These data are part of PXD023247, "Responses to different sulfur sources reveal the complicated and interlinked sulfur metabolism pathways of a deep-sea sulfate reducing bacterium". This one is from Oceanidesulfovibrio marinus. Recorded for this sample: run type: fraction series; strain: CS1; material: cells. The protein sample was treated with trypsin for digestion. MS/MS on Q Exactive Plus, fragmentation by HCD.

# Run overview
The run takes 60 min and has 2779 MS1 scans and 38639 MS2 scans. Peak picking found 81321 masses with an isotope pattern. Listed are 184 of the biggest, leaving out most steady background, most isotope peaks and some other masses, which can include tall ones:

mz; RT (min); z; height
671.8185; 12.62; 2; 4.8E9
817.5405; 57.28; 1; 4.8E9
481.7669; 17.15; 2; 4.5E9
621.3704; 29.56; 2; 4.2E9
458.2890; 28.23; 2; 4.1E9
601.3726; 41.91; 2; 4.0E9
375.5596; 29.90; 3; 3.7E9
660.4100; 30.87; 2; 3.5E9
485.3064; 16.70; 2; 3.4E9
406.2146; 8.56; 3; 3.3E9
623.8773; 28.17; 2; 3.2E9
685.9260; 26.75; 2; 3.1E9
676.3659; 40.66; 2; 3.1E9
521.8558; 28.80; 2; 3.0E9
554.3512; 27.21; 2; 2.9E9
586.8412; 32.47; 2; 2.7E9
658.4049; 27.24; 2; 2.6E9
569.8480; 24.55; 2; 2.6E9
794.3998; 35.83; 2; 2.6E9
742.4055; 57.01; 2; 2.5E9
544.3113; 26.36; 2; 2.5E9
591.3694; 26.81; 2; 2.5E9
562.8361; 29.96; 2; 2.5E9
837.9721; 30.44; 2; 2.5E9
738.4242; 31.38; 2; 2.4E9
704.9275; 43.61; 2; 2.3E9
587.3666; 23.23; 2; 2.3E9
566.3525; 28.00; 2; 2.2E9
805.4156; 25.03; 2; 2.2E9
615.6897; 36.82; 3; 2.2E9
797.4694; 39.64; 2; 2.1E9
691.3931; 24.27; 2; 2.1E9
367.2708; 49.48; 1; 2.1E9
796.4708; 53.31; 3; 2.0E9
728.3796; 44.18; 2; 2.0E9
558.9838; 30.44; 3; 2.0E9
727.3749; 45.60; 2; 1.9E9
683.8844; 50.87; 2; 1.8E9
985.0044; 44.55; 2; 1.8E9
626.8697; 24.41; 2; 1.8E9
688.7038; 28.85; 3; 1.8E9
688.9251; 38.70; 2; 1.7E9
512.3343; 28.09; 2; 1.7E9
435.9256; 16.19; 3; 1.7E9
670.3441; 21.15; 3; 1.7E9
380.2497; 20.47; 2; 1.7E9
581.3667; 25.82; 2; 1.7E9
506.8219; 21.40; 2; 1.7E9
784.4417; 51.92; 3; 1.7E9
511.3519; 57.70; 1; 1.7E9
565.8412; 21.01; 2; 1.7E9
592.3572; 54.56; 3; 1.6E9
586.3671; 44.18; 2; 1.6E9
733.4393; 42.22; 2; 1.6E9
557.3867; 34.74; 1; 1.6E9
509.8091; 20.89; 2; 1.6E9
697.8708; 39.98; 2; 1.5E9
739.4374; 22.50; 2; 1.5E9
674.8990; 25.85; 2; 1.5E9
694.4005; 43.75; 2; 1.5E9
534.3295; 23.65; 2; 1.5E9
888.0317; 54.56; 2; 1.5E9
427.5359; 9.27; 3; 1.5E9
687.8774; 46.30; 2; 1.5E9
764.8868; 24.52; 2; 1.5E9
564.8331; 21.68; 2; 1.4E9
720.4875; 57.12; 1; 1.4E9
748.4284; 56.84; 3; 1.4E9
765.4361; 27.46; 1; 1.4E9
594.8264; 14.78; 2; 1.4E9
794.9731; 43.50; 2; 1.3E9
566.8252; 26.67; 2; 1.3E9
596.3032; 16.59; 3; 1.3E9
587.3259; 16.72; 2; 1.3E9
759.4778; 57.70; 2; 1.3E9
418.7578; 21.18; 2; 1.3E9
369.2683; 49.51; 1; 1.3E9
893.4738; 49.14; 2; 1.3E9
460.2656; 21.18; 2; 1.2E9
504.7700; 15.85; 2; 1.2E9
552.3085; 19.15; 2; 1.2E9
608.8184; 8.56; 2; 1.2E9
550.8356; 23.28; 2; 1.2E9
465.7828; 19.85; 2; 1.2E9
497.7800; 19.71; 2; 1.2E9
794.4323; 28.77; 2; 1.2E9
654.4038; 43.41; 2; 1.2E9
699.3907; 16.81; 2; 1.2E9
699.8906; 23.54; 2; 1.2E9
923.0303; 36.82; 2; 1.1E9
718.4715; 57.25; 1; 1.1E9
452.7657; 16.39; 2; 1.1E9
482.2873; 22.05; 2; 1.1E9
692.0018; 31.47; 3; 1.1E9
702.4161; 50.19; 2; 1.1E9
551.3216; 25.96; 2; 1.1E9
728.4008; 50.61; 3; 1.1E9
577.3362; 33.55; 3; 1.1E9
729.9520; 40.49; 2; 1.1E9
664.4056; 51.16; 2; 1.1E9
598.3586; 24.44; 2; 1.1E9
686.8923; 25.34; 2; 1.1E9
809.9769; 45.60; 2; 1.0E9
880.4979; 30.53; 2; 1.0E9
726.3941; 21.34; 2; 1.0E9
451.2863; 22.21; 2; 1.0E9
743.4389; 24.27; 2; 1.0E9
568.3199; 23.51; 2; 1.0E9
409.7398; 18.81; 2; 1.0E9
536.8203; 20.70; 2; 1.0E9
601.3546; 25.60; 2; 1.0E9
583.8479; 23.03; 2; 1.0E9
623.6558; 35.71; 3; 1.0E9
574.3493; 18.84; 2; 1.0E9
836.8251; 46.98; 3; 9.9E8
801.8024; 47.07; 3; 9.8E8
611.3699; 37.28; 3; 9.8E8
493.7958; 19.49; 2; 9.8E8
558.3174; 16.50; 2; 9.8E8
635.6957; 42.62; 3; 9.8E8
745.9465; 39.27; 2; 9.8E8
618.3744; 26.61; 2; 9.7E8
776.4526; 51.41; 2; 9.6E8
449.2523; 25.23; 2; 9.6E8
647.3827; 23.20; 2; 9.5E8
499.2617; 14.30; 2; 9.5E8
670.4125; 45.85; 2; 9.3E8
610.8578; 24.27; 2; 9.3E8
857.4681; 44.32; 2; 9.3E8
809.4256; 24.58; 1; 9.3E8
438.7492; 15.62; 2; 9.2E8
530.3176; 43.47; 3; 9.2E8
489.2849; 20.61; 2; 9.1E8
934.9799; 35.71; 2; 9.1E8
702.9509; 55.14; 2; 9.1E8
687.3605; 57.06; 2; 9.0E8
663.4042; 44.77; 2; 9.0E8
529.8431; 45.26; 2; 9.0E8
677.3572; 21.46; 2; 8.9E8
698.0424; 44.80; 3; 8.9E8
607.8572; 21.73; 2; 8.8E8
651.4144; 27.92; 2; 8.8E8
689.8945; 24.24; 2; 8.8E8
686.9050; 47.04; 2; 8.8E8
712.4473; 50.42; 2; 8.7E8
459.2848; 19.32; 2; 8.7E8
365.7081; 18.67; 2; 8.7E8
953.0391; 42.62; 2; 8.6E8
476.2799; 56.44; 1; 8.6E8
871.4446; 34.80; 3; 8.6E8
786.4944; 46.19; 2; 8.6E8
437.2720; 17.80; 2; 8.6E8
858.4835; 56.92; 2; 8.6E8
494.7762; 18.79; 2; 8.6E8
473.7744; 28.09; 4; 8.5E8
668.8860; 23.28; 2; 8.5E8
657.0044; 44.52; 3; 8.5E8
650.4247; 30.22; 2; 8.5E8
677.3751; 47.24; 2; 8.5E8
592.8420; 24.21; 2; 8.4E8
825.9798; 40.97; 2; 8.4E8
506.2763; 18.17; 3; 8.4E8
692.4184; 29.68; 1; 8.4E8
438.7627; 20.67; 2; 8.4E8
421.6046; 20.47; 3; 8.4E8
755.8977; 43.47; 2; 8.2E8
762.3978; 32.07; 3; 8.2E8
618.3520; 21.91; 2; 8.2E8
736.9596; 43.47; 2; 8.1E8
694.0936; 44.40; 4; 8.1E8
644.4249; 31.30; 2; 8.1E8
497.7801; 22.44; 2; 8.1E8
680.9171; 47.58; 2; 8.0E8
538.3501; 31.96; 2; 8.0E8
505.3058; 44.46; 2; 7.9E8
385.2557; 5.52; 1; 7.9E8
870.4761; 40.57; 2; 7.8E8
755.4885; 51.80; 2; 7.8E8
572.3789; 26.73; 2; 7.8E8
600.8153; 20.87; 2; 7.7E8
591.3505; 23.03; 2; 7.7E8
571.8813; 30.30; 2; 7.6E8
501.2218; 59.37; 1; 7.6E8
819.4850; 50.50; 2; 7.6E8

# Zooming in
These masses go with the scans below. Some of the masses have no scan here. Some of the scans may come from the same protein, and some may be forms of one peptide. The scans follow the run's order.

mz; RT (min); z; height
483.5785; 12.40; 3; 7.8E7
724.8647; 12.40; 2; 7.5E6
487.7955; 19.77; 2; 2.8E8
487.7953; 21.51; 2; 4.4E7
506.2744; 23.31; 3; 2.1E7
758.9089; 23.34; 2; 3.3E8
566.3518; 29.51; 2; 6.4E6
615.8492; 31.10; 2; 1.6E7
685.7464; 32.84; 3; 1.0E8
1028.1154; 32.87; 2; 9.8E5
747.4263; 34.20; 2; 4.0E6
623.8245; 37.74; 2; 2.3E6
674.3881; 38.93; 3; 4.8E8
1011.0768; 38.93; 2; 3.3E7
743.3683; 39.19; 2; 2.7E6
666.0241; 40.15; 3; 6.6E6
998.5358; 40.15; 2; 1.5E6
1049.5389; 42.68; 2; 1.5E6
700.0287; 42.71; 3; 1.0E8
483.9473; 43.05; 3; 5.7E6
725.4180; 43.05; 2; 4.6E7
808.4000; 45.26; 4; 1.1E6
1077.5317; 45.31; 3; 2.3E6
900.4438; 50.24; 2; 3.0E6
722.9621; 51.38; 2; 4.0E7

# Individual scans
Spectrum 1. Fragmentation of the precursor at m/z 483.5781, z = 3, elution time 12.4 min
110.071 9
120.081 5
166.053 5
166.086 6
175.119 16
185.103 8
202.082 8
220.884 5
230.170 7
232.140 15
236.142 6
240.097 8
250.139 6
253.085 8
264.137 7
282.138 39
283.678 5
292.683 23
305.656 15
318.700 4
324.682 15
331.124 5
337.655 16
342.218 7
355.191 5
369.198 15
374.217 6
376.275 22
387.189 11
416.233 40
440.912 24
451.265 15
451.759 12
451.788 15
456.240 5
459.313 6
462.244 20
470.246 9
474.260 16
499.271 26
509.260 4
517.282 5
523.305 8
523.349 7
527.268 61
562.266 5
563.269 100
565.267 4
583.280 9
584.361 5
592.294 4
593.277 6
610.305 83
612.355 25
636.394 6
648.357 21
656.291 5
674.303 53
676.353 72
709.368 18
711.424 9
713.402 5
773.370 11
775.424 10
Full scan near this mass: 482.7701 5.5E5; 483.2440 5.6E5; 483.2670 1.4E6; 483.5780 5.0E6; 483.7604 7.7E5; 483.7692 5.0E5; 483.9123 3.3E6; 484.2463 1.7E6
Putative peptide: (+229.16)-ADM(+15.99)IVM(+15.99)GTHGR [very strong]
From: Universal stress protein (DQK91_14600, A0A6P1ZEU8)
What each peak is: 110.071 = immonium H, 175.119 = y1+, 185.103 = y3++, 230.170 = cleaved tag, 232.140 = y2+, 264.137 = y5++, 305.656 = y6-CH4SO++, 337.655 = y6++, 355.191 = y7-CH4SO++, 369.198 = y3+, 387.189 = y7++, 416.233 = b2+, 462.244 = p-CH4SO+++, 470.246 = y4+, 499.271 = b3-CH4SO+, 509.260 = y5-H2O+, 527.268 = y5+, 563.269 = b3+, 610.305 = y6-CH4SO+, 612.355 = b4-CH4SO+, 648.357 = a4+, 656.291 = y6-H2O+, 674.303 = y6+, 676.353 = b4+, 709.368 = y7-CH4SO+, 711.424 = b5-CH4SO+, 773.370 = y7+, 775.424 = b5+

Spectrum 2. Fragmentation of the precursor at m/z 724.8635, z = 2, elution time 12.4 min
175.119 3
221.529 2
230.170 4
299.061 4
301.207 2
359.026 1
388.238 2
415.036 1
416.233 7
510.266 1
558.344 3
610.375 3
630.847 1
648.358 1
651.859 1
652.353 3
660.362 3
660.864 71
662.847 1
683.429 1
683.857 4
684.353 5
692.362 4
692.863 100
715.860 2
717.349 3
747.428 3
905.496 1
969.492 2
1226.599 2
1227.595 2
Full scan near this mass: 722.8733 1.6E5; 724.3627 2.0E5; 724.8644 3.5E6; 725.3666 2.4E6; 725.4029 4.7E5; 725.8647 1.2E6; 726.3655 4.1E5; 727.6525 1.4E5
Putative peptide: (+229.16)-ADM(+15.99)IVM(+15.99)GTHGR [strong]
From: Universal stress protein (DQK91_14600, A0A6P1ZEU8)
What each peak is: 175.119 = y1+, 230.170 = cleaved tag, 301.207 = b1+, 388.238 = a2+, 416.233 = b2+, 692.863 = p-CH4SO++, 715.860 = p-H2O++, 969.492 = y9-CH4SO+

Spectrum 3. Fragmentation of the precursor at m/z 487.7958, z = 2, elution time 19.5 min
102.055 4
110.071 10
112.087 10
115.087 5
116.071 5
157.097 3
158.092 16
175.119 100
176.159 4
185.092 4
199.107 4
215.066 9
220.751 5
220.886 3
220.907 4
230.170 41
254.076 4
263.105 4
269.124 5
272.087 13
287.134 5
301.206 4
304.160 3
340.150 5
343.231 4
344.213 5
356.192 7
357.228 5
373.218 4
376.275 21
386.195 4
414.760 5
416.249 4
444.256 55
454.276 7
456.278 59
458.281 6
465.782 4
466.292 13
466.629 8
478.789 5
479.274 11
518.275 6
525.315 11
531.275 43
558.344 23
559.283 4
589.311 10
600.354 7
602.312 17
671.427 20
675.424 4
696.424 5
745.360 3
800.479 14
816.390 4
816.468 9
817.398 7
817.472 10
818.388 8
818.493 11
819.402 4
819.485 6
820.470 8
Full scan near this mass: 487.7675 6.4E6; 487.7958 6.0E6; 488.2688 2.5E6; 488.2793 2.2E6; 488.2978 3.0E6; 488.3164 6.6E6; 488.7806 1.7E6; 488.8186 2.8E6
Putative peptide: (+229.16)-GGLTLER [very weak]
From: 2-amino-4-hydroxy-6-hydroxymethyldihydropteridine pyrophosphokinase (folK, A0ABX6NEB8), if the peptide is right
What each peak is: 102.055 = immonium E, 112.087 = immonium R-NH3, 158.092 = y1-NH3+, 175.119 = y1+, 230.170 = cleaved tag, 287.134 = y2-NH3+, 304.160 = y2+, 344.213 = b2+, 478.789 = p-H2O++, 558.344 = b4+, 671.427 = b5+

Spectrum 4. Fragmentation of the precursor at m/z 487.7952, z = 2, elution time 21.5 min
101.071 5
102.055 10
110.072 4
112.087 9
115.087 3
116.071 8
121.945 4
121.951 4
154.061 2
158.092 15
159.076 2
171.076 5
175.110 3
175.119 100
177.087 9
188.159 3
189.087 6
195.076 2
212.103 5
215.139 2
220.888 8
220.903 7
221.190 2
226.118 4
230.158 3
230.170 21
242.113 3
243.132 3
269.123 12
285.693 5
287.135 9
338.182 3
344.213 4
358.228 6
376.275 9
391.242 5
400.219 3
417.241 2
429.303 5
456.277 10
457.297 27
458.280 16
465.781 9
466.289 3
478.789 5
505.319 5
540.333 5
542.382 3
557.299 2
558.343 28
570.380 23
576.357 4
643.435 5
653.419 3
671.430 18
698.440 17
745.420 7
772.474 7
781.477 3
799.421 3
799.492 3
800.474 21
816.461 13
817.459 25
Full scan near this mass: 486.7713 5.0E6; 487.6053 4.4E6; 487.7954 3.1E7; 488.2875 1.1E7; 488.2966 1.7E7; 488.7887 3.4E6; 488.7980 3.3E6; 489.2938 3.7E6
Putative peptide: (+229.16)-GGLTLER [weak]
From: 2-amino-4-hydroxy-6-hydroxymethyldihydropteridine pyrophosphokinase (folK, A0ABX6NEB8), if the peptide is right
What each peak is: 102.055 = immonium E, 112.087 = immonium R-NH3, 158.092 = y1-NH3+, 175.119 = y1+, 215.139 = internal-LT, 230.170 = cleaved tag, 243.132 = internal-LE, 287.135 = y2-NH3+, 344.213 = b2+, 400.219 = y3-NH3+, 417.241 = y3+, 429.303 = a3+, 457.297 = b3+, 478.789 = p-H2O++, 540.333 = b4-H2O+, 558.343 = b4+, 643.435 = a5+, 653.419 = b5-H2O+, 671.430 = b5+, 772.474 = a6+, 800.474 = b6+

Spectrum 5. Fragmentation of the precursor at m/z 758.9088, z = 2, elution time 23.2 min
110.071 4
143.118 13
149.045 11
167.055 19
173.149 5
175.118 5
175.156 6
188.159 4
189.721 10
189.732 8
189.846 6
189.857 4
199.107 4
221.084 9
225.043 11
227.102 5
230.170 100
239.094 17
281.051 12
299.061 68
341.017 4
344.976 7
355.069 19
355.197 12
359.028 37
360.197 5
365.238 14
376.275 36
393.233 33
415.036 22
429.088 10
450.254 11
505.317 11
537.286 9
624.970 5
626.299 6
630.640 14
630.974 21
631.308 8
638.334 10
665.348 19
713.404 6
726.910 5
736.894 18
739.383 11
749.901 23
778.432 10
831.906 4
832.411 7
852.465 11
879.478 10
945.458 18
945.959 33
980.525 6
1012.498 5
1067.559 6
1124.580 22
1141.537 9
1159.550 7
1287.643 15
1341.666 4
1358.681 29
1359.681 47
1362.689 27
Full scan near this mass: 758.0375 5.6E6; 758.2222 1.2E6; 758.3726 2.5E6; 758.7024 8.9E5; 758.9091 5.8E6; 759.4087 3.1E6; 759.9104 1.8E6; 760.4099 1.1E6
Putative peptide: (+229.16)-YGSTTLC(+57.02)EK(+229.16) [very strong]
From: Uncharacterized protein (DQK91_19975, A0A6P1ZBJ6)
What each peak is: 230.170 = cleaved tag, 365.238 = a1+, 376.275 = y1+, 393.233 = b1+, 450.254 = b2+, 505.317 = y2+, 537.286 = b3+, 638.334 = b4+, 665.348 = y3+, 739.383 = b5+, 749.901 = p-H2O++, 778.432 = y4+, 852.465 = b6+, 879.478 = y5+, 980.525 = y6+, 1012.498 = b7+, 1067.559 = y7+, 1124.580 = y8+, 1141.537 = b8+

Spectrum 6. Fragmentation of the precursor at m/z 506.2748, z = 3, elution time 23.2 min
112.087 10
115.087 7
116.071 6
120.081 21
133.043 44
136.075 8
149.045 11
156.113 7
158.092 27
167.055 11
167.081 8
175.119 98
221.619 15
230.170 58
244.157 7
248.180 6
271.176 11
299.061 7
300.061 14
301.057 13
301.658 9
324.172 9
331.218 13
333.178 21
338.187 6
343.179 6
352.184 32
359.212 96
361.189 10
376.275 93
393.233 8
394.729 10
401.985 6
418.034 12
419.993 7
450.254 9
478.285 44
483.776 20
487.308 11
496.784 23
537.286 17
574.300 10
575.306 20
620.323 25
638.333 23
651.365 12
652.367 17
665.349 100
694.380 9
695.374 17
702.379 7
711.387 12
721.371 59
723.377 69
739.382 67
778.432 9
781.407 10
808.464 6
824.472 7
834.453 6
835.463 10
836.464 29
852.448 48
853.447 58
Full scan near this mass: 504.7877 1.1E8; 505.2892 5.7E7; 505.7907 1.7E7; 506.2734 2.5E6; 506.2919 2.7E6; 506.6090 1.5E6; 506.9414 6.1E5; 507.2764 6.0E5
The same neutral mass as scan 5, in a different charge state and at about the same time. Recurring here: that scan's b1+, b2+, b3+, b4+, b5+, y1+, y3+ and y4+.
Putative peptide: (+229.16)-YGSTTLC(+57.02)EK(+229.16) [very strong]
From: Uncharacterized protein (DQK91_19975, A0A6P1ZBJ6)
What each peak is: 133.043 = immonium C(cam), 136.075 = immonium Y, 230.170 = cleaved tag, 244.157 = y2-H2O++, 324.172 = y3-H2O++, 333.178 = y3++, 376.275 = y1+, 393.233 = b1+, 450.254 = b2+, 487.308 = y2-H2O+, 537.286 = b3+, 620.323 = b4-H2O+, 638.333 = b4+, 665.349 = y3+, 711.387 = a5+, 721.371 = b5-H2O+, 739.382 = b5+, 778.432 = y4+, 834.453 = b6-H2O+

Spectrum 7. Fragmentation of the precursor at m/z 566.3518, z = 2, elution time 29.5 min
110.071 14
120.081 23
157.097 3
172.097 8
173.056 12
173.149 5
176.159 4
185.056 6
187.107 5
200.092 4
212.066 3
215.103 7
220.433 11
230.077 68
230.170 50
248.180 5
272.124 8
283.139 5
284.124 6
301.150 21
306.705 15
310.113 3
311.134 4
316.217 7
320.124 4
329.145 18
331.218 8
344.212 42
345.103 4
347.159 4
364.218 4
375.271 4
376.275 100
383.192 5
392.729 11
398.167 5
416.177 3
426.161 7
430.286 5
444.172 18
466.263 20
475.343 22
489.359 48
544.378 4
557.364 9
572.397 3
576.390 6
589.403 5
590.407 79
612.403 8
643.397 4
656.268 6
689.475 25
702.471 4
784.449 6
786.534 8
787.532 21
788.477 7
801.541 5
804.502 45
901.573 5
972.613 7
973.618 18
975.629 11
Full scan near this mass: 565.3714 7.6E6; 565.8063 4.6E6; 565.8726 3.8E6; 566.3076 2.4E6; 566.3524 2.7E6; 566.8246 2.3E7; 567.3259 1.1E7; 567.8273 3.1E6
Putative peptide: none found

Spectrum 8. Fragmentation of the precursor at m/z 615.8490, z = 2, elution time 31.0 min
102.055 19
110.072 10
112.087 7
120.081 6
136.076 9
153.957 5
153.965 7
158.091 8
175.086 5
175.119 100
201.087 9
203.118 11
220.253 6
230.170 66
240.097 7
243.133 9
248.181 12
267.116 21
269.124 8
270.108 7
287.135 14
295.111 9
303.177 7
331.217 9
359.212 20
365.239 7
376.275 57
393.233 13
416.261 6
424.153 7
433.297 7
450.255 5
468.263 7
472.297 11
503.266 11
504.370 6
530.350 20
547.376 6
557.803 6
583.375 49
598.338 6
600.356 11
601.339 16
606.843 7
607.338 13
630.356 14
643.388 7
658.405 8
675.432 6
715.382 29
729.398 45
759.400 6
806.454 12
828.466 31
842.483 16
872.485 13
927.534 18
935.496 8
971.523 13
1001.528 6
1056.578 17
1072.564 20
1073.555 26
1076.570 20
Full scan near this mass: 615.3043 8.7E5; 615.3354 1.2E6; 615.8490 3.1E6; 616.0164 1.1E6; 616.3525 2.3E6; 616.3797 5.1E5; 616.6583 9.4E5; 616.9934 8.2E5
Putative peptide: (+229.16)-ELENLVER [very strong]
From: Transcriptional regulator (DQK91_05655, A0A6P1ZJH2)
What each peak is: 102.055 = immonium E, 112.087 = immonium R-NH3, 158.091 = y1-NH3+, 175.119 = y1+, 230.170 = cleaved tag, 287.135 = y2-NH3+, 331.217 = a1+, 359.212 = b1+, 472.297 = b2+, 601.339 = b3+, 606.843 = p-H2O++, 607.338 = p-NH3++, 630.356 = y5+, 715.382 = b4+, 759.400 = y6+, 828.466 = b5+, 872.485 = y7+, 927.534 = b6+, 1056.578 = b7+

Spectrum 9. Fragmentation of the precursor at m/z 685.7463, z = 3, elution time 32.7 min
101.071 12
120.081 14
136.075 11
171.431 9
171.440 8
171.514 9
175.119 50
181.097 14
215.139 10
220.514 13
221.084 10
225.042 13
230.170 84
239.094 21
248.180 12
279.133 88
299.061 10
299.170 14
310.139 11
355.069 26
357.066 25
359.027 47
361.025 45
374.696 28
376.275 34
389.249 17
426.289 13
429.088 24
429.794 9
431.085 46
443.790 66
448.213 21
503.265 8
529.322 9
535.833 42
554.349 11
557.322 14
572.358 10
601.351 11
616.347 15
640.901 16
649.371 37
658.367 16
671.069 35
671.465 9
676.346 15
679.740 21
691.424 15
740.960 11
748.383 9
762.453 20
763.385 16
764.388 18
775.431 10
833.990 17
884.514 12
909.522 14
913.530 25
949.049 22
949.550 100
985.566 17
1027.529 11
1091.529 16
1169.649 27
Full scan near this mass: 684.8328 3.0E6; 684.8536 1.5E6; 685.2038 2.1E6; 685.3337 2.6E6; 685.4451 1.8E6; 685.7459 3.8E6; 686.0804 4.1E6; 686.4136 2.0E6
Putative peptide: (+229.16)-PTTK(+229.16)PSPITVGETLR [very strong]
From: Bacterioferritin (DQK91_04480, A0A6P1ZNE3)
What each peak is: 175.119 = y1+, 230.170 = cleaved tag, 389.249 = y3+, 443.790 = b4++, 529.322 = b3+, 535.833 = b6++, 640.901 = b8++, 679.740 = p-H2O+++, 691.424 = b9++, 740.960 = b10++, 775.431 = y7+, 833.990 = b12++, 884.514 = b13++, 985.566 = y9+, 1169.649 = y11+

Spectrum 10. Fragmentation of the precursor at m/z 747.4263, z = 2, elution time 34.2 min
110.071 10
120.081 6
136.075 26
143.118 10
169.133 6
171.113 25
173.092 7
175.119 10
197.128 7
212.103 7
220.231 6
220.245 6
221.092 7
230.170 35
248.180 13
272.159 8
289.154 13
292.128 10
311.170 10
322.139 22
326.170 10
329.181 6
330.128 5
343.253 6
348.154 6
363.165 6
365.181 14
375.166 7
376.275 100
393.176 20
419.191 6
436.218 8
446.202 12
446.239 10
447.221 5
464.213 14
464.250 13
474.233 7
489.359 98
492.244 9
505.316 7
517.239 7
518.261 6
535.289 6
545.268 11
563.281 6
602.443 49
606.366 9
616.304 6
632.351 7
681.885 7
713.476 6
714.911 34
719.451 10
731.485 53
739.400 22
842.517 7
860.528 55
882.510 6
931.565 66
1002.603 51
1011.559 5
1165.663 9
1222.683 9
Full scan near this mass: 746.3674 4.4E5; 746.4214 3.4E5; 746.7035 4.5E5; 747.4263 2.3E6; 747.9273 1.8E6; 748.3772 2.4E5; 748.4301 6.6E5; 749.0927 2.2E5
Putative peptide: VATGYAAEEILK(+229.16) [very strong]
From: Universal stress protein (DQK91_14600, A0A6P1ZEU8)
What each peak is: 136.075 = immonium Y, 143.118 = a2+, 171.113 = b2+, 173.092 = internal-AT, 221.092 = internal-GY, 230.170 = cleaved tag, 272.159 = b3+, 292.128 = internal-GYA, 311.170 = b4-H2O+, 322.139 = internal-TGY, 329.181 = b4+, 330.128 = internal-AEE, 363.165 = internal-GYAA, 376.275 = y1+, 393.176 = internal-ATGY, 464.250 = a5+, 474.233 = b5-H2O+, 489.359 = y2+, 492.244 = b5+, 535.289 = a6+, 545.268 = b6-H2O+, 563.281 = b6+, 602.443 = y3+, 616.304 = b7-H2O+, 713.476 = y4-H2O+, 731.485 = y4+, 842.517 = y5-H2O+, 860.528 = y5+, 931.565 = y6+, 1002.603 = y7+, 1165.663 = y8+, 1222.683 = y9+

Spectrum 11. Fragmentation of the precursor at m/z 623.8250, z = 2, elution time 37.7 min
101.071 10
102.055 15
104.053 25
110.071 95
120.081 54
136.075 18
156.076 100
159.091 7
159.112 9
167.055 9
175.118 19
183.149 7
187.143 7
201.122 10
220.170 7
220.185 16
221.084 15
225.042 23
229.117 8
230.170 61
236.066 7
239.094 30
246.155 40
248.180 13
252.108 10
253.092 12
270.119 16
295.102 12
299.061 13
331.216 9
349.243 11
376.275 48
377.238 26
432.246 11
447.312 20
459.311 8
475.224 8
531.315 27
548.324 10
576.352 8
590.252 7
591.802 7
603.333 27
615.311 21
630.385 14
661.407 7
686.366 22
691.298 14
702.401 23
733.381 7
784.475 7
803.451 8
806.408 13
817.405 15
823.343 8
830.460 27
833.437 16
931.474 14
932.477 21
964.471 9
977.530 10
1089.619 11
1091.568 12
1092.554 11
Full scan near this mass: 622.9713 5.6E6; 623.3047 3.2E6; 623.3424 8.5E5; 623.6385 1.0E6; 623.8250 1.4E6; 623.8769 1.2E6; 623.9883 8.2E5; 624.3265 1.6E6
Putative peptide: (+229.16)-FPEVQFNH [very strong]
From: Cytochrome C (DQK91_11625, A0A6P1ZF51)
What each peak is: 101.071 = immonium Q, 102.055 = immonium E, 110.071 = immonium H, 120.081 = immonium F, 156.076 = y1+, 230.170 = cleaved tag, 252.108 = y2-H2O+, 253.092 = y2-NH3+, 270.119 = y2+, 349.243 = a1+, 377.238 = b1+, 603.333 = b3+, 615.311 = p-NH3++, 702.401 = b4+, 830.460 = b5+, 977.530 = b6+, 1091.568 = b7+

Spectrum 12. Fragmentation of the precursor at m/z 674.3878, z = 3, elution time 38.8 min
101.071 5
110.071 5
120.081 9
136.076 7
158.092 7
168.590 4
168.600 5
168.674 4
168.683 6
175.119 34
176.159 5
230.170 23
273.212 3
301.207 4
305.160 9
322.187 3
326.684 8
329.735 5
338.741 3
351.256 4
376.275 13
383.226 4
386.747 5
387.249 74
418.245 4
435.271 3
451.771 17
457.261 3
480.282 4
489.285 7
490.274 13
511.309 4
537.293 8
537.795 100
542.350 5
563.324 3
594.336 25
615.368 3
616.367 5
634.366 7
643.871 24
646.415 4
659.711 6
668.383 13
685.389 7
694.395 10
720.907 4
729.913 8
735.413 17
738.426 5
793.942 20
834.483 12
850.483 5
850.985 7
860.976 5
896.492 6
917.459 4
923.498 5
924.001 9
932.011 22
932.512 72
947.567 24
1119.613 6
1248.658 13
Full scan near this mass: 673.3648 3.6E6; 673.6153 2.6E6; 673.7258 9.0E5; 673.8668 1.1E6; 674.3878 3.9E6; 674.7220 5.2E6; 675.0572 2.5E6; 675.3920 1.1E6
Putative peptide: (+229.16)-AK(+229.16)DEGDIVTAQLFR [very strong]
From: Bacterioferritin (DQK91_04480, A0A6P1ZNE3)
What each peak is: 101.071 = immonium Q, 120.081 = immonium F, 158.092 = y1-NH3+, 175.119 = y1+, 230.170 = cleaved tag, 273.212 = a1+, 301.207 = b1+, 305.160 = y2-NH3+, 322.187 = y2+, 329.735 = b2++, 387.249 = b3++, 418.245 = y3-NH3+, 435.271 = y3+, 451.771 = b4++, 480.282 = b5++, 537.795 = b6++, 563.324 = y4+, 594.336 = b7++, 634.366 = y5+, 643.871 = b8++, 668.383 = p-H2O+++, 685.389 = b9-H2O++, 694.395 = b9++, 720.907 = b10-H2O++, 729.913 = b10++, 735.413 = y6+, 793.942 = b11++, 834.483 = y7+, 850.483 = b12++, 850.985 = b12++ isotope, 860.976 = y13++, 947.567 = y8+, 1119.613 = y10+, 1248.658 = y11+

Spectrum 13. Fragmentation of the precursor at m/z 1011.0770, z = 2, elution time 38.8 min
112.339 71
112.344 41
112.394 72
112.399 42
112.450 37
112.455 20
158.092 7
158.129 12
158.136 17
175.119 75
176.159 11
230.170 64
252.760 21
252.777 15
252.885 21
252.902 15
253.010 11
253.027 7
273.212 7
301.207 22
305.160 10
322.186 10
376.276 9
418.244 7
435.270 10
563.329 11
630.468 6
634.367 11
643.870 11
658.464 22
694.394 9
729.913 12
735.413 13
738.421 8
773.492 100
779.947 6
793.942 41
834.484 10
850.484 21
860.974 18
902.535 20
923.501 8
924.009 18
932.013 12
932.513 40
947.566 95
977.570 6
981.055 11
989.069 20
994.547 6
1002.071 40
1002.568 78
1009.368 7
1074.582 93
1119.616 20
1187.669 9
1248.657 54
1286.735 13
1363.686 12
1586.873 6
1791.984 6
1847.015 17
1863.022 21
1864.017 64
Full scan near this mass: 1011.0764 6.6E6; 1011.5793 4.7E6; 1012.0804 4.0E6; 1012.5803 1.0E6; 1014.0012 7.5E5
The same neutral mass as scan 12, in a different charge state and at about the same time. The peaks in common include that scan's y4+, y5+, y6+, y7+, y8+, y10+, y11+ and y13++.
Putative peptide: (+229.16)-AK(+229.16)DEGDIVTAQLFR [very strong]
From: Bacterioferritin (DQK91_04480, A0A6P1ZNE3)
What each peak is: 158.092 = y1-NH3+, 175.119 = y1+, 230.170 = cleaved tag, 273.212 = a1+, 301.207 = b1+, 305.160 = y2-NH3+, 322.186 = y2+, 418.244 = y3-NH3+, 435.270 = y3+, 563.329 = y4+, 630.468 = a2+, 634.367 = y5+, 643.870 = b8++, 658.464 = b2+, 694.394 = b9++, 729.913 = b10++, 735.413 = y6+, 773.492 = b3+, 793.942 = b11++, 834.484 = y7+, 850.484 = b12++, 860.974 = y13++, 902.535 = b4+, 947.566 = y8+, 1002.071 = p-H2O++, 1002.568 = p-NH3++, 1074.582 = b6+, 1119.616 = y10+, 1187.669 = b7+, 1248.657 = y11+, 1286.735 = b8+, 1363.686 = y12+, 1586.873 = b11+, 1847.015 = b13+

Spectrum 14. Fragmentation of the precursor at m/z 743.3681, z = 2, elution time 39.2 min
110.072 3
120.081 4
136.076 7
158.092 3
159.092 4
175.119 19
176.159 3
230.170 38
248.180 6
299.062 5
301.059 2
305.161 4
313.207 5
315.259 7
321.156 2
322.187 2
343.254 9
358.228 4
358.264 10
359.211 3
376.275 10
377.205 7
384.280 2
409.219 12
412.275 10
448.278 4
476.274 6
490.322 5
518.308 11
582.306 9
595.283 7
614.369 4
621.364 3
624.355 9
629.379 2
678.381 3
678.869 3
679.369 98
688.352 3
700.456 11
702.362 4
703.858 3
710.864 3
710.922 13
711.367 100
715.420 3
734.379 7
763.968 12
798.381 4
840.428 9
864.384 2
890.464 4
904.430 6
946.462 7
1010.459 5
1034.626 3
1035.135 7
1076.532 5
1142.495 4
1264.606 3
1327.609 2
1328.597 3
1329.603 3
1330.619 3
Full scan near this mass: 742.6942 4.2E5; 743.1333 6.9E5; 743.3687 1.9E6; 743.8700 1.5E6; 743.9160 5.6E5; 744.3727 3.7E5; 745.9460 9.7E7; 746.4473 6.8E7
Putative peptide: (+229.16)-IFMGPDADAYR at M+1 [strong]
From: Ribosomal RNA large subunit methyltransferase E (rlmE, A0A6P1ZIQ4)
What each peak is: 120.081 = immonium F, 136.076 = immonium Y, 158.092 = y1-NH3+, 175.119 = y1+, 230.170 = cleaved tag, 315.259 = a1+, 321.156 = y2-NH3+, 343.254 = b1+, 409.219 = y3+, 490.322 = b2+, 595.283 = y5+, 621.364 = b3+, 678.381 = b4+, 864.384 = y8+, 890.464 = b6+, 1076.532 = b8+, 1142.495 = y10+

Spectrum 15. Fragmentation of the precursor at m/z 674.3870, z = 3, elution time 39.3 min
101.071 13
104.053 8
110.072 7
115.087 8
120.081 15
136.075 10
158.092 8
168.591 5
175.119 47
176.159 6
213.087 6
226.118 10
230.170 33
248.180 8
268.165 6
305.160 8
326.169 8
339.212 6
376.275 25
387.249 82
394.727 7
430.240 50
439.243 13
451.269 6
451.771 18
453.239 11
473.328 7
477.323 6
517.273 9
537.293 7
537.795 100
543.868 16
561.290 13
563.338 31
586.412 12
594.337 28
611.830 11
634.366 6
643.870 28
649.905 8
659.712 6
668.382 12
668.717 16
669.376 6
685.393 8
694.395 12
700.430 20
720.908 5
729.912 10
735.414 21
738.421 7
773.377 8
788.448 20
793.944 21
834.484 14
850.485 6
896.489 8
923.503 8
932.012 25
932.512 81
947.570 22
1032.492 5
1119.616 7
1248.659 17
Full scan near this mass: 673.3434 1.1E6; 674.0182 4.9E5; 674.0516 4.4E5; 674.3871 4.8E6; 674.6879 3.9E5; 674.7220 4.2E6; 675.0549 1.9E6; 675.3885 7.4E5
Same neutral mass as scan 13, at another charge and at about the same time. Recurring here: scan 13's b12++, y1+, y5+, y6+, y7+, y8+, y10+ and y11+.
Putative peptide: (+229.16)-AK(+229.16)DEGDIVTAQLFR [very strong]
From: Bacterioferritin (DQK91_04480, A0A6P1ZNE3)
What each peak is: 101.071 = immonium Q, 120.081 = immonium F, 158.092 = y1-NH3+, 175.119 = y1+, 230.170 = cleaved tag, 305.160 = y2-NH3+, 387.249 = b3++, 451.771 = b4++, 537.795 = b6++, 594.337 = b7++, 634.366 = y5+, 643.870 = b8++, 668.382 = p-H2O+++, 668.717 = p-NH3+++, 685.393 = b9-H2O++, 694.395 = b9++, 720.908 = b10-H2O++, 729.912 = b10++, 735.414 = y6+, 793.944 = b11++, 834.484 = y7+, 850.485 = b12++, 947.570 = y8+, 1119.616 = y10+, 1248.659 = y11+

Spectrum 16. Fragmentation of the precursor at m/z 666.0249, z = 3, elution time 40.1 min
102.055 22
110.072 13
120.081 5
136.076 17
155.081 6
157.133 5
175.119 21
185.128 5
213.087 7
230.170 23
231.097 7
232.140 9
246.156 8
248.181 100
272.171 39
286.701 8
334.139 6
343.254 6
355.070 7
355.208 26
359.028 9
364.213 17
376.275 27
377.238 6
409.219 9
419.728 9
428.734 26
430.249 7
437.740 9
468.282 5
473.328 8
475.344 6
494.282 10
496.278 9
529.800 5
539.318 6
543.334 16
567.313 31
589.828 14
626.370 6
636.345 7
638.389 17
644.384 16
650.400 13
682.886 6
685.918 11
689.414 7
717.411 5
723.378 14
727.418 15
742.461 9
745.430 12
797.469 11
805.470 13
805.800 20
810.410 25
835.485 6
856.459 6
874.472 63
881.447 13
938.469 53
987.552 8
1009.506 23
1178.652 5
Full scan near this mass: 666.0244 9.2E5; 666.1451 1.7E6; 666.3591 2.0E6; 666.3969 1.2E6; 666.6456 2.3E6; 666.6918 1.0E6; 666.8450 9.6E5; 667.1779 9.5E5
Putative peptide: (+229.16)-EALTTELAGASSNLYAR [very strong]
From: Spermidine synthase (E8L03_12515, A0ABX6NGE9)
What each peak is: 102.055 = immonium E, 136.076 = immonium Y, 175.119 = y1+, 230.170 = cleaved tag, 246.156 = y2+, 409.219 = y3+, 430.249 = b2+, 543.334 = b3+, 626.370 = b4-H2O+, 636.345 = y5+, 644.384 = b4+, 723.378 = y6+, 727.418 = b5-H2O+, 745.430 = b5+, 810.410 = y7+, 856.459 = b6-H2O+, 874.472 = b6+, 881.447 = y8+, 938.469 = y9+, 987.552 = b7+, 1009.506 = y10+

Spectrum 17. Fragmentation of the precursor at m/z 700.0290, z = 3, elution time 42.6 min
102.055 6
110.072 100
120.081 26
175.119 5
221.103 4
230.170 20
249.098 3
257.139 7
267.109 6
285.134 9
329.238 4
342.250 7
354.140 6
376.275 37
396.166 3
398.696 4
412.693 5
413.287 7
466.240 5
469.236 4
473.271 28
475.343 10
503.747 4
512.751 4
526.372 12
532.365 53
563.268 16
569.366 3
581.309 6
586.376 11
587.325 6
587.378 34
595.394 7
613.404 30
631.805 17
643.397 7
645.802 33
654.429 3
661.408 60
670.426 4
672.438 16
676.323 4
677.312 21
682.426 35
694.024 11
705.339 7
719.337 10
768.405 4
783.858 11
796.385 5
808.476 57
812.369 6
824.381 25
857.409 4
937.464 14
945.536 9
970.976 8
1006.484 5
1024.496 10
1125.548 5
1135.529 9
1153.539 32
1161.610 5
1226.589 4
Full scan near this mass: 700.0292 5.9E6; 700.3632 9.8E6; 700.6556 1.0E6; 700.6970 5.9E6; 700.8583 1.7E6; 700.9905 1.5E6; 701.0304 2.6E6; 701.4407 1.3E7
Putative peptide: (+229.16)-SMDNFLSEHFEGVK(+229.16) [very strong]
From: Universal stress protein (DQK91_14600, A0A6P1ZEU8)
What each peak is: 102.055 = immonium E, 110.072 = immonium H, 120.081 = immonium F, 230.170 = cleaved tag, 249.098 = internal-EH-H2O, 257.139 = internal-HF-CO, 267.109 = internal-EH, 285.134 = internal-HF, 354.140 = internal-SEH, 376.275 = y1+, 473.271 = y6++, 475.343 = y2+, 532.365 = y3+, 563.268 = b3+, 581.309 = y8++, 643.397 = y4-H2O+, 645.802 = b9++, 661.408 = y4+, 677.312 = b4+, 694.024 = p-H2O+++, 719.337 = b10++, 768.405 = y11++, 783.858 = b11++, 796.385 = a5+, 808.476 = y5+, 812.369 = b12++, 824.381 = b5+, 937.464 = b6+, 945.536 = y6+, 1006.484 = b7-H2O+, 1024.496 = b7+, 1125.548 = a8+, 1135.529 = b8-H2O+, 1153.539 = b8+, 1161.610 = y8+

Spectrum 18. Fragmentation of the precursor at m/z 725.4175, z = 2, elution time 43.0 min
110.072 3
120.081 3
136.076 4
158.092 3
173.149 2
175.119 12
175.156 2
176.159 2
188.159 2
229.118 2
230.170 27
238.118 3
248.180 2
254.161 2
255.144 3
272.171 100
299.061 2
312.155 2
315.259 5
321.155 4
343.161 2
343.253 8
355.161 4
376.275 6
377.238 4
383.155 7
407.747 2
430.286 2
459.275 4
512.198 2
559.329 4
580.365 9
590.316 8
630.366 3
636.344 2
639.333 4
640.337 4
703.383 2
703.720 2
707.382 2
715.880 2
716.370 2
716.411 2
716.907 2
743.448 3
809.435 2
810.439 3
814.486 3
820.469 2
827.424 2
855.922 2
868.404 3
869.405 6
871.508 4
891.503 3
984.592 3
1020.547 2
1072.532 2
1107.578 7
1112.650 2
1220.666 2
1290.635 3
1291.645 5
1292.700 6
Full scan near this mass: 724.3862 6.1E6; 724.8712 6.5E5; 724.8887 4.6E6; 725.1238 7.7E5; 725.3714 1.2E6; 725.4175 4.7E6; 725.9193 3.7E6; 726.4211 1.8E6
Putative peptide: (+229.16)-LSEALAGLQYR [very strong]
From: 2-amino-4-hydroxy-6-hydroxymethyldihydropteridine pyrophosphokinase (folK, A0ABX6NEB8)
What each peak is: 136.076 = immonium Y, 158.092 = y1-NH3+, 175.119 = y1+, 230.170 = cleaved tag, 315.259 = a1+, 321.155 = y2-NH3+, 343.253 = b1+, 430.286 = b2+, 559.329 = b3+, 630.366 = b4+, 636.344 = y5+, 707.382 = y6+, 716.411 = p-H2O++, 716.907 = p-NH3++, 743.448 = b5+, 814.486 = b6+, 820.469 = y7+, 871.508 = b7+, 891.503 = y8+, 984.592 = b8+, 1020.547 = y9+, 1107.578 = y10+, 1112.650 = b9+
Likely interfering peptide: (+229.16)-FFDNDGFK(+229.16)/2 at m/z 724.39, with 376.275 = y1+, 580.365 = y3+, 639.333 = b3+, 809.435 = y5+, 868.404 = b5+

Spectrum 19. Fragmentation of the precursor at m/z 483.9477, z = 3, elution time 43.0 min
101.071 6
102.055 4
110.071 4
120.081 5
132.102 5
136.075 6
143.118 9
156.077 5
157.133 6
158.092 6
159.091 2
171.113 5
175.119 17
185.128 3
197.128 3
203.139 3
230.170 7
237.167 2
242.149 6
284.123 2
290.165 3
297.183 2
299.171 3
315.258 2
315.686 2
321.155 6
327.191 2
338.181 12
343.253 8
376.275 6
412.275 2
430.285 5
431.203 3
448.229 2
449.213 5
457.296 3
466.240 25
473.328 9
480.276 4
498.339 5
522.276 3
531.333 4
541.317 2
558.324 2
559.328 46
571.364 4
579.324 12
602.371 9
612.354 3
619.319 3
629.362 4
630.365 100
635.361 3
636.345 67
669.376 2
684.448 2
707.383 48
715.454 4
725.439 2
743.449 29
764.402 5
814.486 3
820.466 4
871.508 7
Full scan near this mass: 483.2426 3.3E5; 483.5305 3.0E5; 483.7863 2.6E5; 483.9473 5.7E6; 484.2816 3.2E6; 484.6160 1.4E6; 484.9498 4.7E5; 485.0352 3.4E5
The same neutral mass as scan 18, at another charge and at about the same time. Recurring here: that scan's b4+, b5+, b6+, b7+, y1+, y5+, y6+ and y7+.
Putative peptide: (+229.16)-LSEALAGLQYR [very strong]
From: 2-amino-4-hydroxy-6-hydroxymethyldihydropteridine pyrophosphokinase (folK, A0ABX6NEB8)
What each peak is: 101.071 = immonium Q, 102.055 = immonium E, 136.075 = immonium Y, 143.118 = internal-GL-CO, 157.133 = internal-AL-CO, 158.092 = y1-NH3+, 171.113 = internal-GL, 175.119 = y1+, 185.128 = internal-AL, 230.170 = cleaved tag, 242.149 = internal-LQ, 290.165 = y4++, 299.171 = internal-GLQ, 315.258 = a1+, 321.155 = y2-NH3+, 338.181 = y2+, 343.253 = b1+, 412.275 = b2-H2O+, 430.285 = b2+, 448.229 = y3-H2O+, 449.213 = y3-NH3+, 466.240 = y3+, 531.333 = a3+, 541.317 = b3-H2O+, 559.328 = b3+, 579.324 = y4+, 602.371 = a4+, 612.354 = b4-H2O+, 619.319 = y5-NH3+, 630.365 = b4+, 636.345 = y5+, 707.383 = y6+, 715.454 = a5+, 725.439 = b5-H2O+, 743.449 = b5+, 814.486 = b6+, 820.466 = y7+, 871.508 = b7+

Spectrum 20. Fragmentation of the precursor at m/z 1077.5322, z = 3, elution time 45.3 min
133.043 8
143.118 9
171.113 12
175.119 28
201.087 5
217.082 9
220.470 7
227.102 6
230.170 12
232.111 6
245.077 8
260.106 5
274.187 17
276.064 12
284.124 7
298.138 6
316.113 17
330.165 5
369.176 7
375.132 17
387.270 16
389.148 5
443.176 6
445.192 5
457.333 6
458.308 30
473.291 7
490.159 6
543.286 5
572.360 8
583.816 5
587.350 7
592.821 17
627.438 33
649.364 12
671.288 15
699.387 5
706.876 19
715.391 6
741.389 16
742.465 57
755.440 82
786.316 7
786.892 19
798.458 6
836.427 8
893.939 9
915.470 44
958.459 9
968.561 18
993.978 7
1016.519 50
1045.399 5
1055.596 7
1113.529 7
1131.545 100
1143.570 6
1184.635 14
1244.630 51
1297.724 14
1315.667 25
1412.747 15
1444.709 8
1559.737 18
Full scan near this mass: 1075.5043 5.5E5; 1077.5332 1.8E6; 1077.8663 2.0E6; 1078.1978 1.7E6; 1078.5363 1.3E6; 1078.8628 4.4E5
Putative peptide: AVVK(+229.16)DPESELDC(+57.02)VDEAIDTC(+57.02)PAEAIVR [very strong]
From: Ferredoxin (DQK91_01025, A0A6P1ZMH9)
What each peak is: 133.043 = immonium C(cam), 143.118 = a2+, 171.113 = b2+, 175.119 = y1+, 201.087 = internal-EA, 217.082 = internal-ES, 227.102 = internal-PE, 230.170 = cleaved tag, 232.111 = internal-C(+57.02)V-CO, 245.077 = internal-DE, 260.106 = internal-C(+57.02)V, 274.187 = y2+, 276.064 = internal-DC(+57.02), 298.138 = internal-PAE, 316.113 = internal-DEA, 330.165 = internal-SEL, 369.176 = internal-PAEA, 375.132 = internal-DC(+57.02)V, 387.270 = y3+, 389.148 = internal-LDC(+57.02), 443.176 = internal-PESE, 445.192 = internal-SELD, 457.333 = internal-VK(+229.16), 458.308 = y4+, 473.291 = internal-K(+229.16)D, 490.159 = internal-DC(+57.02)VD, 572.360 = internal-VK(+229.16)D, 583.816 = b9-H2O++, 587.350 = y5+, 592.821 = b9++, 627.438 = b4+, 649.364 = b10++, 671.288 = internal-PESELD, 699.387 = internal-K(+229.16)DPE, 706.876 = b11++, 742.465 = b5+, 755.440 = y7+, 786.892 = b12++, 836.427 = b13++, 893.939 = b14++, 915.470 = y8+, 958.459 = b15++, 968.561 = b7+, 993.978 = b16++, 1016.519 = y9+, 1055.596 = b8+, 1113.529 = y10-H2O+, 1131.545 = y10+, 1184.635 = b9+, 1244.630 = y11+, 1297.724 = b10+, 1315.667 = y12+, 1412.747 = b11+, 1444.709 = y13+, 1559.737 = y14+

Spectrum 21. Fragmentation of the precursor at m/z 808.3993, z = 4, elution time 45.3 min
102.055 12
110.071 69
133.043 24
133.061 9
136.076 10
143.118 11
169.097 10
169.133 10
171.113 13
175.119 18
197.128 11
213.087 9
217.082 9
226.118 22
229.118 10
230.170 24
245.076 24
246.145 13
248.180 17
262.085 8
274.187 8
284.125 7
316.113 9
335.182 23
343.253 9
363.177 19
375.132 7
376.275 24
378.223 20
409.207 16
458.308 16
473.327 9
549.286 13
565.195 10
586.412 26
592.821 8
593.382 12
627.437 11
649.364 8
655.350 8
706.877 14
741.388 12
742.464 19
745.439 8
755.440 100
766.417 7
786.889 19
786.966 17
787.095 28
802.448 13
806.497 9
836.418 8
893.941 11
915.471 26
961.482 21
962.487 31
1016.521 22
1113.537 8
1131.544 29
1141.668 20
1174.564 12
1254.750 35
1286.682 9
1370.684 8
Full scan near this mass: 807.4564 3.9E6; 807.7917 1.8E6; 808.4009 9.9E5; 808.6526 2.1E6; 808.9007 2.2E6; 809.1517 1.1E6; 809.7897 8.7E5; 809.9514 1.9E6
Same neutral mass as scan 20, in a different charge state and at about the same time. Shared peaks include that scan's b14++, y1+, y2+, y4+, y7+, y8+, y9+ and y10+.
Putative peptide: AVVK(+229.16)DPESELDC(+57.02)VDEAIDTC(+57.02)PAEAIVR [very strong]
From: Ferredoxin (DQK91_01025, A0A6P1ZMH9)
What each peak is: 102.055 = immonium E, 133.043 = immonium C(cam), 143.118 = a2+, 171.113 = b2+, 175.119 = y1+, 230.170 = cleaved tag, 274.187 = y2+, 316.113 = internal-DEA, 375.132 = internal-DC(+57.02)V, 378.223 = y7++, 458.308 = y4+, 592.821 = b9++, 627.437 = b4+, 649.364 = b10++, 706.877 = b11++, 742.464 = b5+, 755.440 = y7+, 786.889 = b12++, 836.418 = b13++, 893.941 = b14++, 915.471 = y8+, 1016.521 = y9+, 1113.537 = y10-H2O+, 1131.544 = y10+

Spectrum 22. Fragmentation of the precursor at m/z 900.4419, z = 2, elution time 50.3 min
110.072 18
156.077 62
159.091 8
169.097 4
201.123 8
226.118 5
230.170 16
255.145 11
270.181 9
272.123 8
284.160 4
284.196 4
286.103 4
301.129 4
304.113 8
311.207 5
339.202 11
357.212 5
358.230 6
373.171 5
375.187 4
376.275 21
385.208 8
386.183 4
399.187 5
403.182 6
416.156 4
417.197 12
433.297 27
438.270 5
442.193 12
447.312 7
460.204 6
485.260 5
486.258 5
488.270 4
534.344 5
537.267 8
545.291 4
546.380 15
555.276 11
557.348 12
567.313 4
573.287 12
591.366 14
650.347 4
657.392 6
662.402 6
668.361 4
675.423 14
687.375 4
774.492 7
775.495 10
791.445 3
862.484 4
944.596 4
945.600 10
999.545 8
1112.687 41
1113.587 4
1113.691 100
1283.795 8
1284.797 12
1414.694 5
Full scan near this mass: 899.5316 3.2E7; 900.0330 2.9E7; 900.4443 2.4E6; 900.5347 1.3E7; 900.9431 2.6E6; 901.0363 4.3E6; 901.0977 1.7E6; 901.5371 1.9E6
Putative peptide: (+229.16)-QWLNEVNWDMVH [very strong]
From: Uncharacterized protein (DQK91_19975, A0A6P1ZBJ6)
What each peak is: 110.072 = immonium H, 156.077 = y1+, 159.091 = immonium W, 230.170 = cleaved tag, 255.145 = y2+, 358.230 = b1+, 386.183 = y3+, 416.156 = internal-NWD, 442.193 = y7-NH3++, 657.392 = b3+, 999.545 = b6+, 1113.587 = b7+, 1414.694 = b9+

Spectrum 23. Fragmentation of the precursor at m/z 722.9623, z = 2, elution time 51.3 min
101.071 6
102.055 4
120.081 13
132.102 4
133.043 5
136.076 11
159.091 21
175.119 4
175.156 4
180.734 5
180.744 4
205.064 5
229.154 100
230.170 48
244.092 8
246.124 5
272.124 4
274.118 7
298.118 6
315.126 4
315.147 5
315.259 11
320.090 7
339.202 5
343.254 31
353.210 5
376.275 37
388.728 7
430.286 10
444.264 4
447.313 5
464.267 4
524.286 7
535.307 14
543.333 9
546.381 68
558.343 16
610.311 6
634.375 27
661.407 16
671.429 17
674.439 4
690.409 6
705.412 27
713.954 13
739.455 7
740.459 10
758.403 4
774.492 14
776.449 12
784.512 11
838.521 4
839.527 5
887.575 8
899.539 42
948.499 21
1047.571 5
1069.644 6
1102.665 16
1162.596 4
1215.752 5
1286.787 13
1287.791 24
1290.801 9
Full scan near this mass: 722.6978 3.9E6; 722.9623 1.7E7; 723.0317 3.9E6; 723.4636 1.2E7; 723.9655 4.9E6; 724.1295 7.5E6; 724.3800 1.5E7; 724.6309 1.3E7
Putative peptide: (+229.16)-LSQLIDGLK(+229.16) [very strong]
From: Chemotaxis protein (DQK91_04395, A0A6P1ZNM1)
What each peak is: 101.071 = immonium Q, 230.170 = cleaved tag, 315.259 = a1+, 343.254 = b1+, 376.275 = y1+, 430.286 = b2+, 546.381 = y3+, 558.343 = b3+, 661.407 = y4+, 671.429 = b4+, 713.954 = p-H2O++, 774.492 = y5+, 784.512 = b5+, 887.575 = y6+, 899.539 = b6+, 1069.644 = b8+, 1102.665 = y8+

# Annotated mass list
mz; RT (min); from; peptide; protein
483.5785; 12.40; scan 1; (+229.16)-ADM(+15.99)IVM(+15.99)GTHGR; Universal stress protein (A0A6P1ZEU8)
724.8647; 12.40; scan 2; (+229.16)-ADM(+15.99)IVM(+15.99)GTHGR; Universal stress protein (A0A6P1ZEU8)
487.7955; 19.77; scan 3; (+229.16)-GGLTLER (only a guess); folK, if the peptide is right
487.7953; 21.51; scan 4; (+229.16)-GGLTLER (only a guess); folK, if the peptide is right
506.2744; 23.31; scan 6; (+229.16)-YGSTTLC(+57.02)EK(+229.16); Uncharacterized protein (A0A6P1ZBJ6)
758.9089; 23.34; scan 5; (+229.16)-YGSTTLC(+57.02)EK(+229.16); Uncharacterized protein (A0A6P1ZBJ6)
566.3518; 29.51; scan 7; unknown; -
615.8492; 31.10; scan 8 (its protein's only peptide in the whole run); (+229.16)-ELENLVER; Transcriptional regulator (A0A6P1ZJH2) (rests on one peptide)
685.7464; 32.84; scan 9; (+229.16)-PTTK(+229.16)PSPITVGETLR; Bacterioferritin (A0A6P1ZNE3)
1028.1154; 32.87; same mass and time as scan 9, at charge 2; (+229.16)-PTTK(+229.16)PSPITVGETLR; Bacterioferritin (A0A6P1ZNE3)
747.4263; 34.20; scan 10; VATGYAAEEILK(+229.16); Universal stress protein (A0A6P1ZEU8)
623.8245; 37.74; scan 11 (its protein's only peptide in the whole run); (+229.16)-FPEVQFNH; Cytochrome C (A0A6P1ZF51) (rests on one peptide)
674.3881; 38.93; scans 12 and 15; (+229.16)-AK(+229.16)DEGDIVTAQLFR; Bacterioferritin (A0A6P1ZNE3)
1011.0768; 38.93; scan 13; (+229.16)-AK(+229.16)DEGDIVTAQLFR; Bacterioferritin (A0A6P1ZNE3)
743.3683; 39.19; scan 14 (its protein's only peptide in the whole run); (+229.16)-IFMGPDADAYR at M+1; rlmE (rests on one peptide)
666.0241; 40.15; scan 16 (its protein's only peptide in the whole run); (+229.16)-EALTTELAGASSNLYAR; Spermidine synthase (A0ABX6NGE9) (rests on one peptide)
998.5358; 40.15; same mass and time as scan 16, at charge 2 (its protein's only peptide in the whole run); (+229.16)-EALTTELAGASSNLYAR; Spermidine synthase (A0ABX6NGE9) (rests on one peptide)
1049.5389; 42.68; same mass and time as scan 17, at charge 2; (+229.16)-SMDNFLSEHFEGVK(+229.16); Universal stress protein (A0A6P1ZEU8)
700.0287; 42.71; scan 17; (+229.16)-SMDNFLSEHFEGVK(+229.16); Universal stress protein (A0A6P1ZEU8)
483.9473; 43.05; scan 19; (+229.16)-LSEALAGLQYR; folK
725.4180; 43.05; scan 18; (+229.16)-LSEALAGLQYR; folK
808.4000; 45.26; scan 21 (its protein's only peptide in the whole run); AVVK(+229.16)DPESELDC(+57.02)VDEAIDTC(+57.02)PAEAIVR; Ferredoxin (A0A6P1ZMH9) (rests on one peptide)
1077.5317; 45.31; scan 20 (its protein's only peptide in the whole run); AVVK(+229.16)DPESELDC(+57.02)VDEAIDTC(+57.02)PAEAIVR; Ferredoxin (A0A6P1ZMH9) (rests on one peptide)
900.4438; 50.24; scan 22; (+229.16)-QWLNEVNWDMVH; Uncharacterized protein (A0A6P1ZBJ6)
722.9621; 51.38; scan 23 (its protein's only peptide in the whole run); (+229.16)-LSQLIDGLK(+229.16); Chemotaxis protein (A0A6P1ZNM1) (rests on one peptide)

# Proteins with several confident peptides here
- Scans 1, 2, 10 and 17: 3 peptides of Universal stress protein (DQK91_14600, A0A6P1ZEU8). These scans cover residues 71-84, 89-100 and 107-117 of its 147 residues.
- Scans 5, 6 and 22: 2 peptides of Uncharacterized protein (DQK91_19975, A0A6P1ZBJ6). These scans cover residues 9-20 and 71-79 of its 116 residues.
- Scans 9, 12, 13 and 15: 2 peptides of Bacterioferritin (DQK91_04480, A0A6P1ZNE3). These scans cover residues 73-87 and 111-124 of its 142 residues.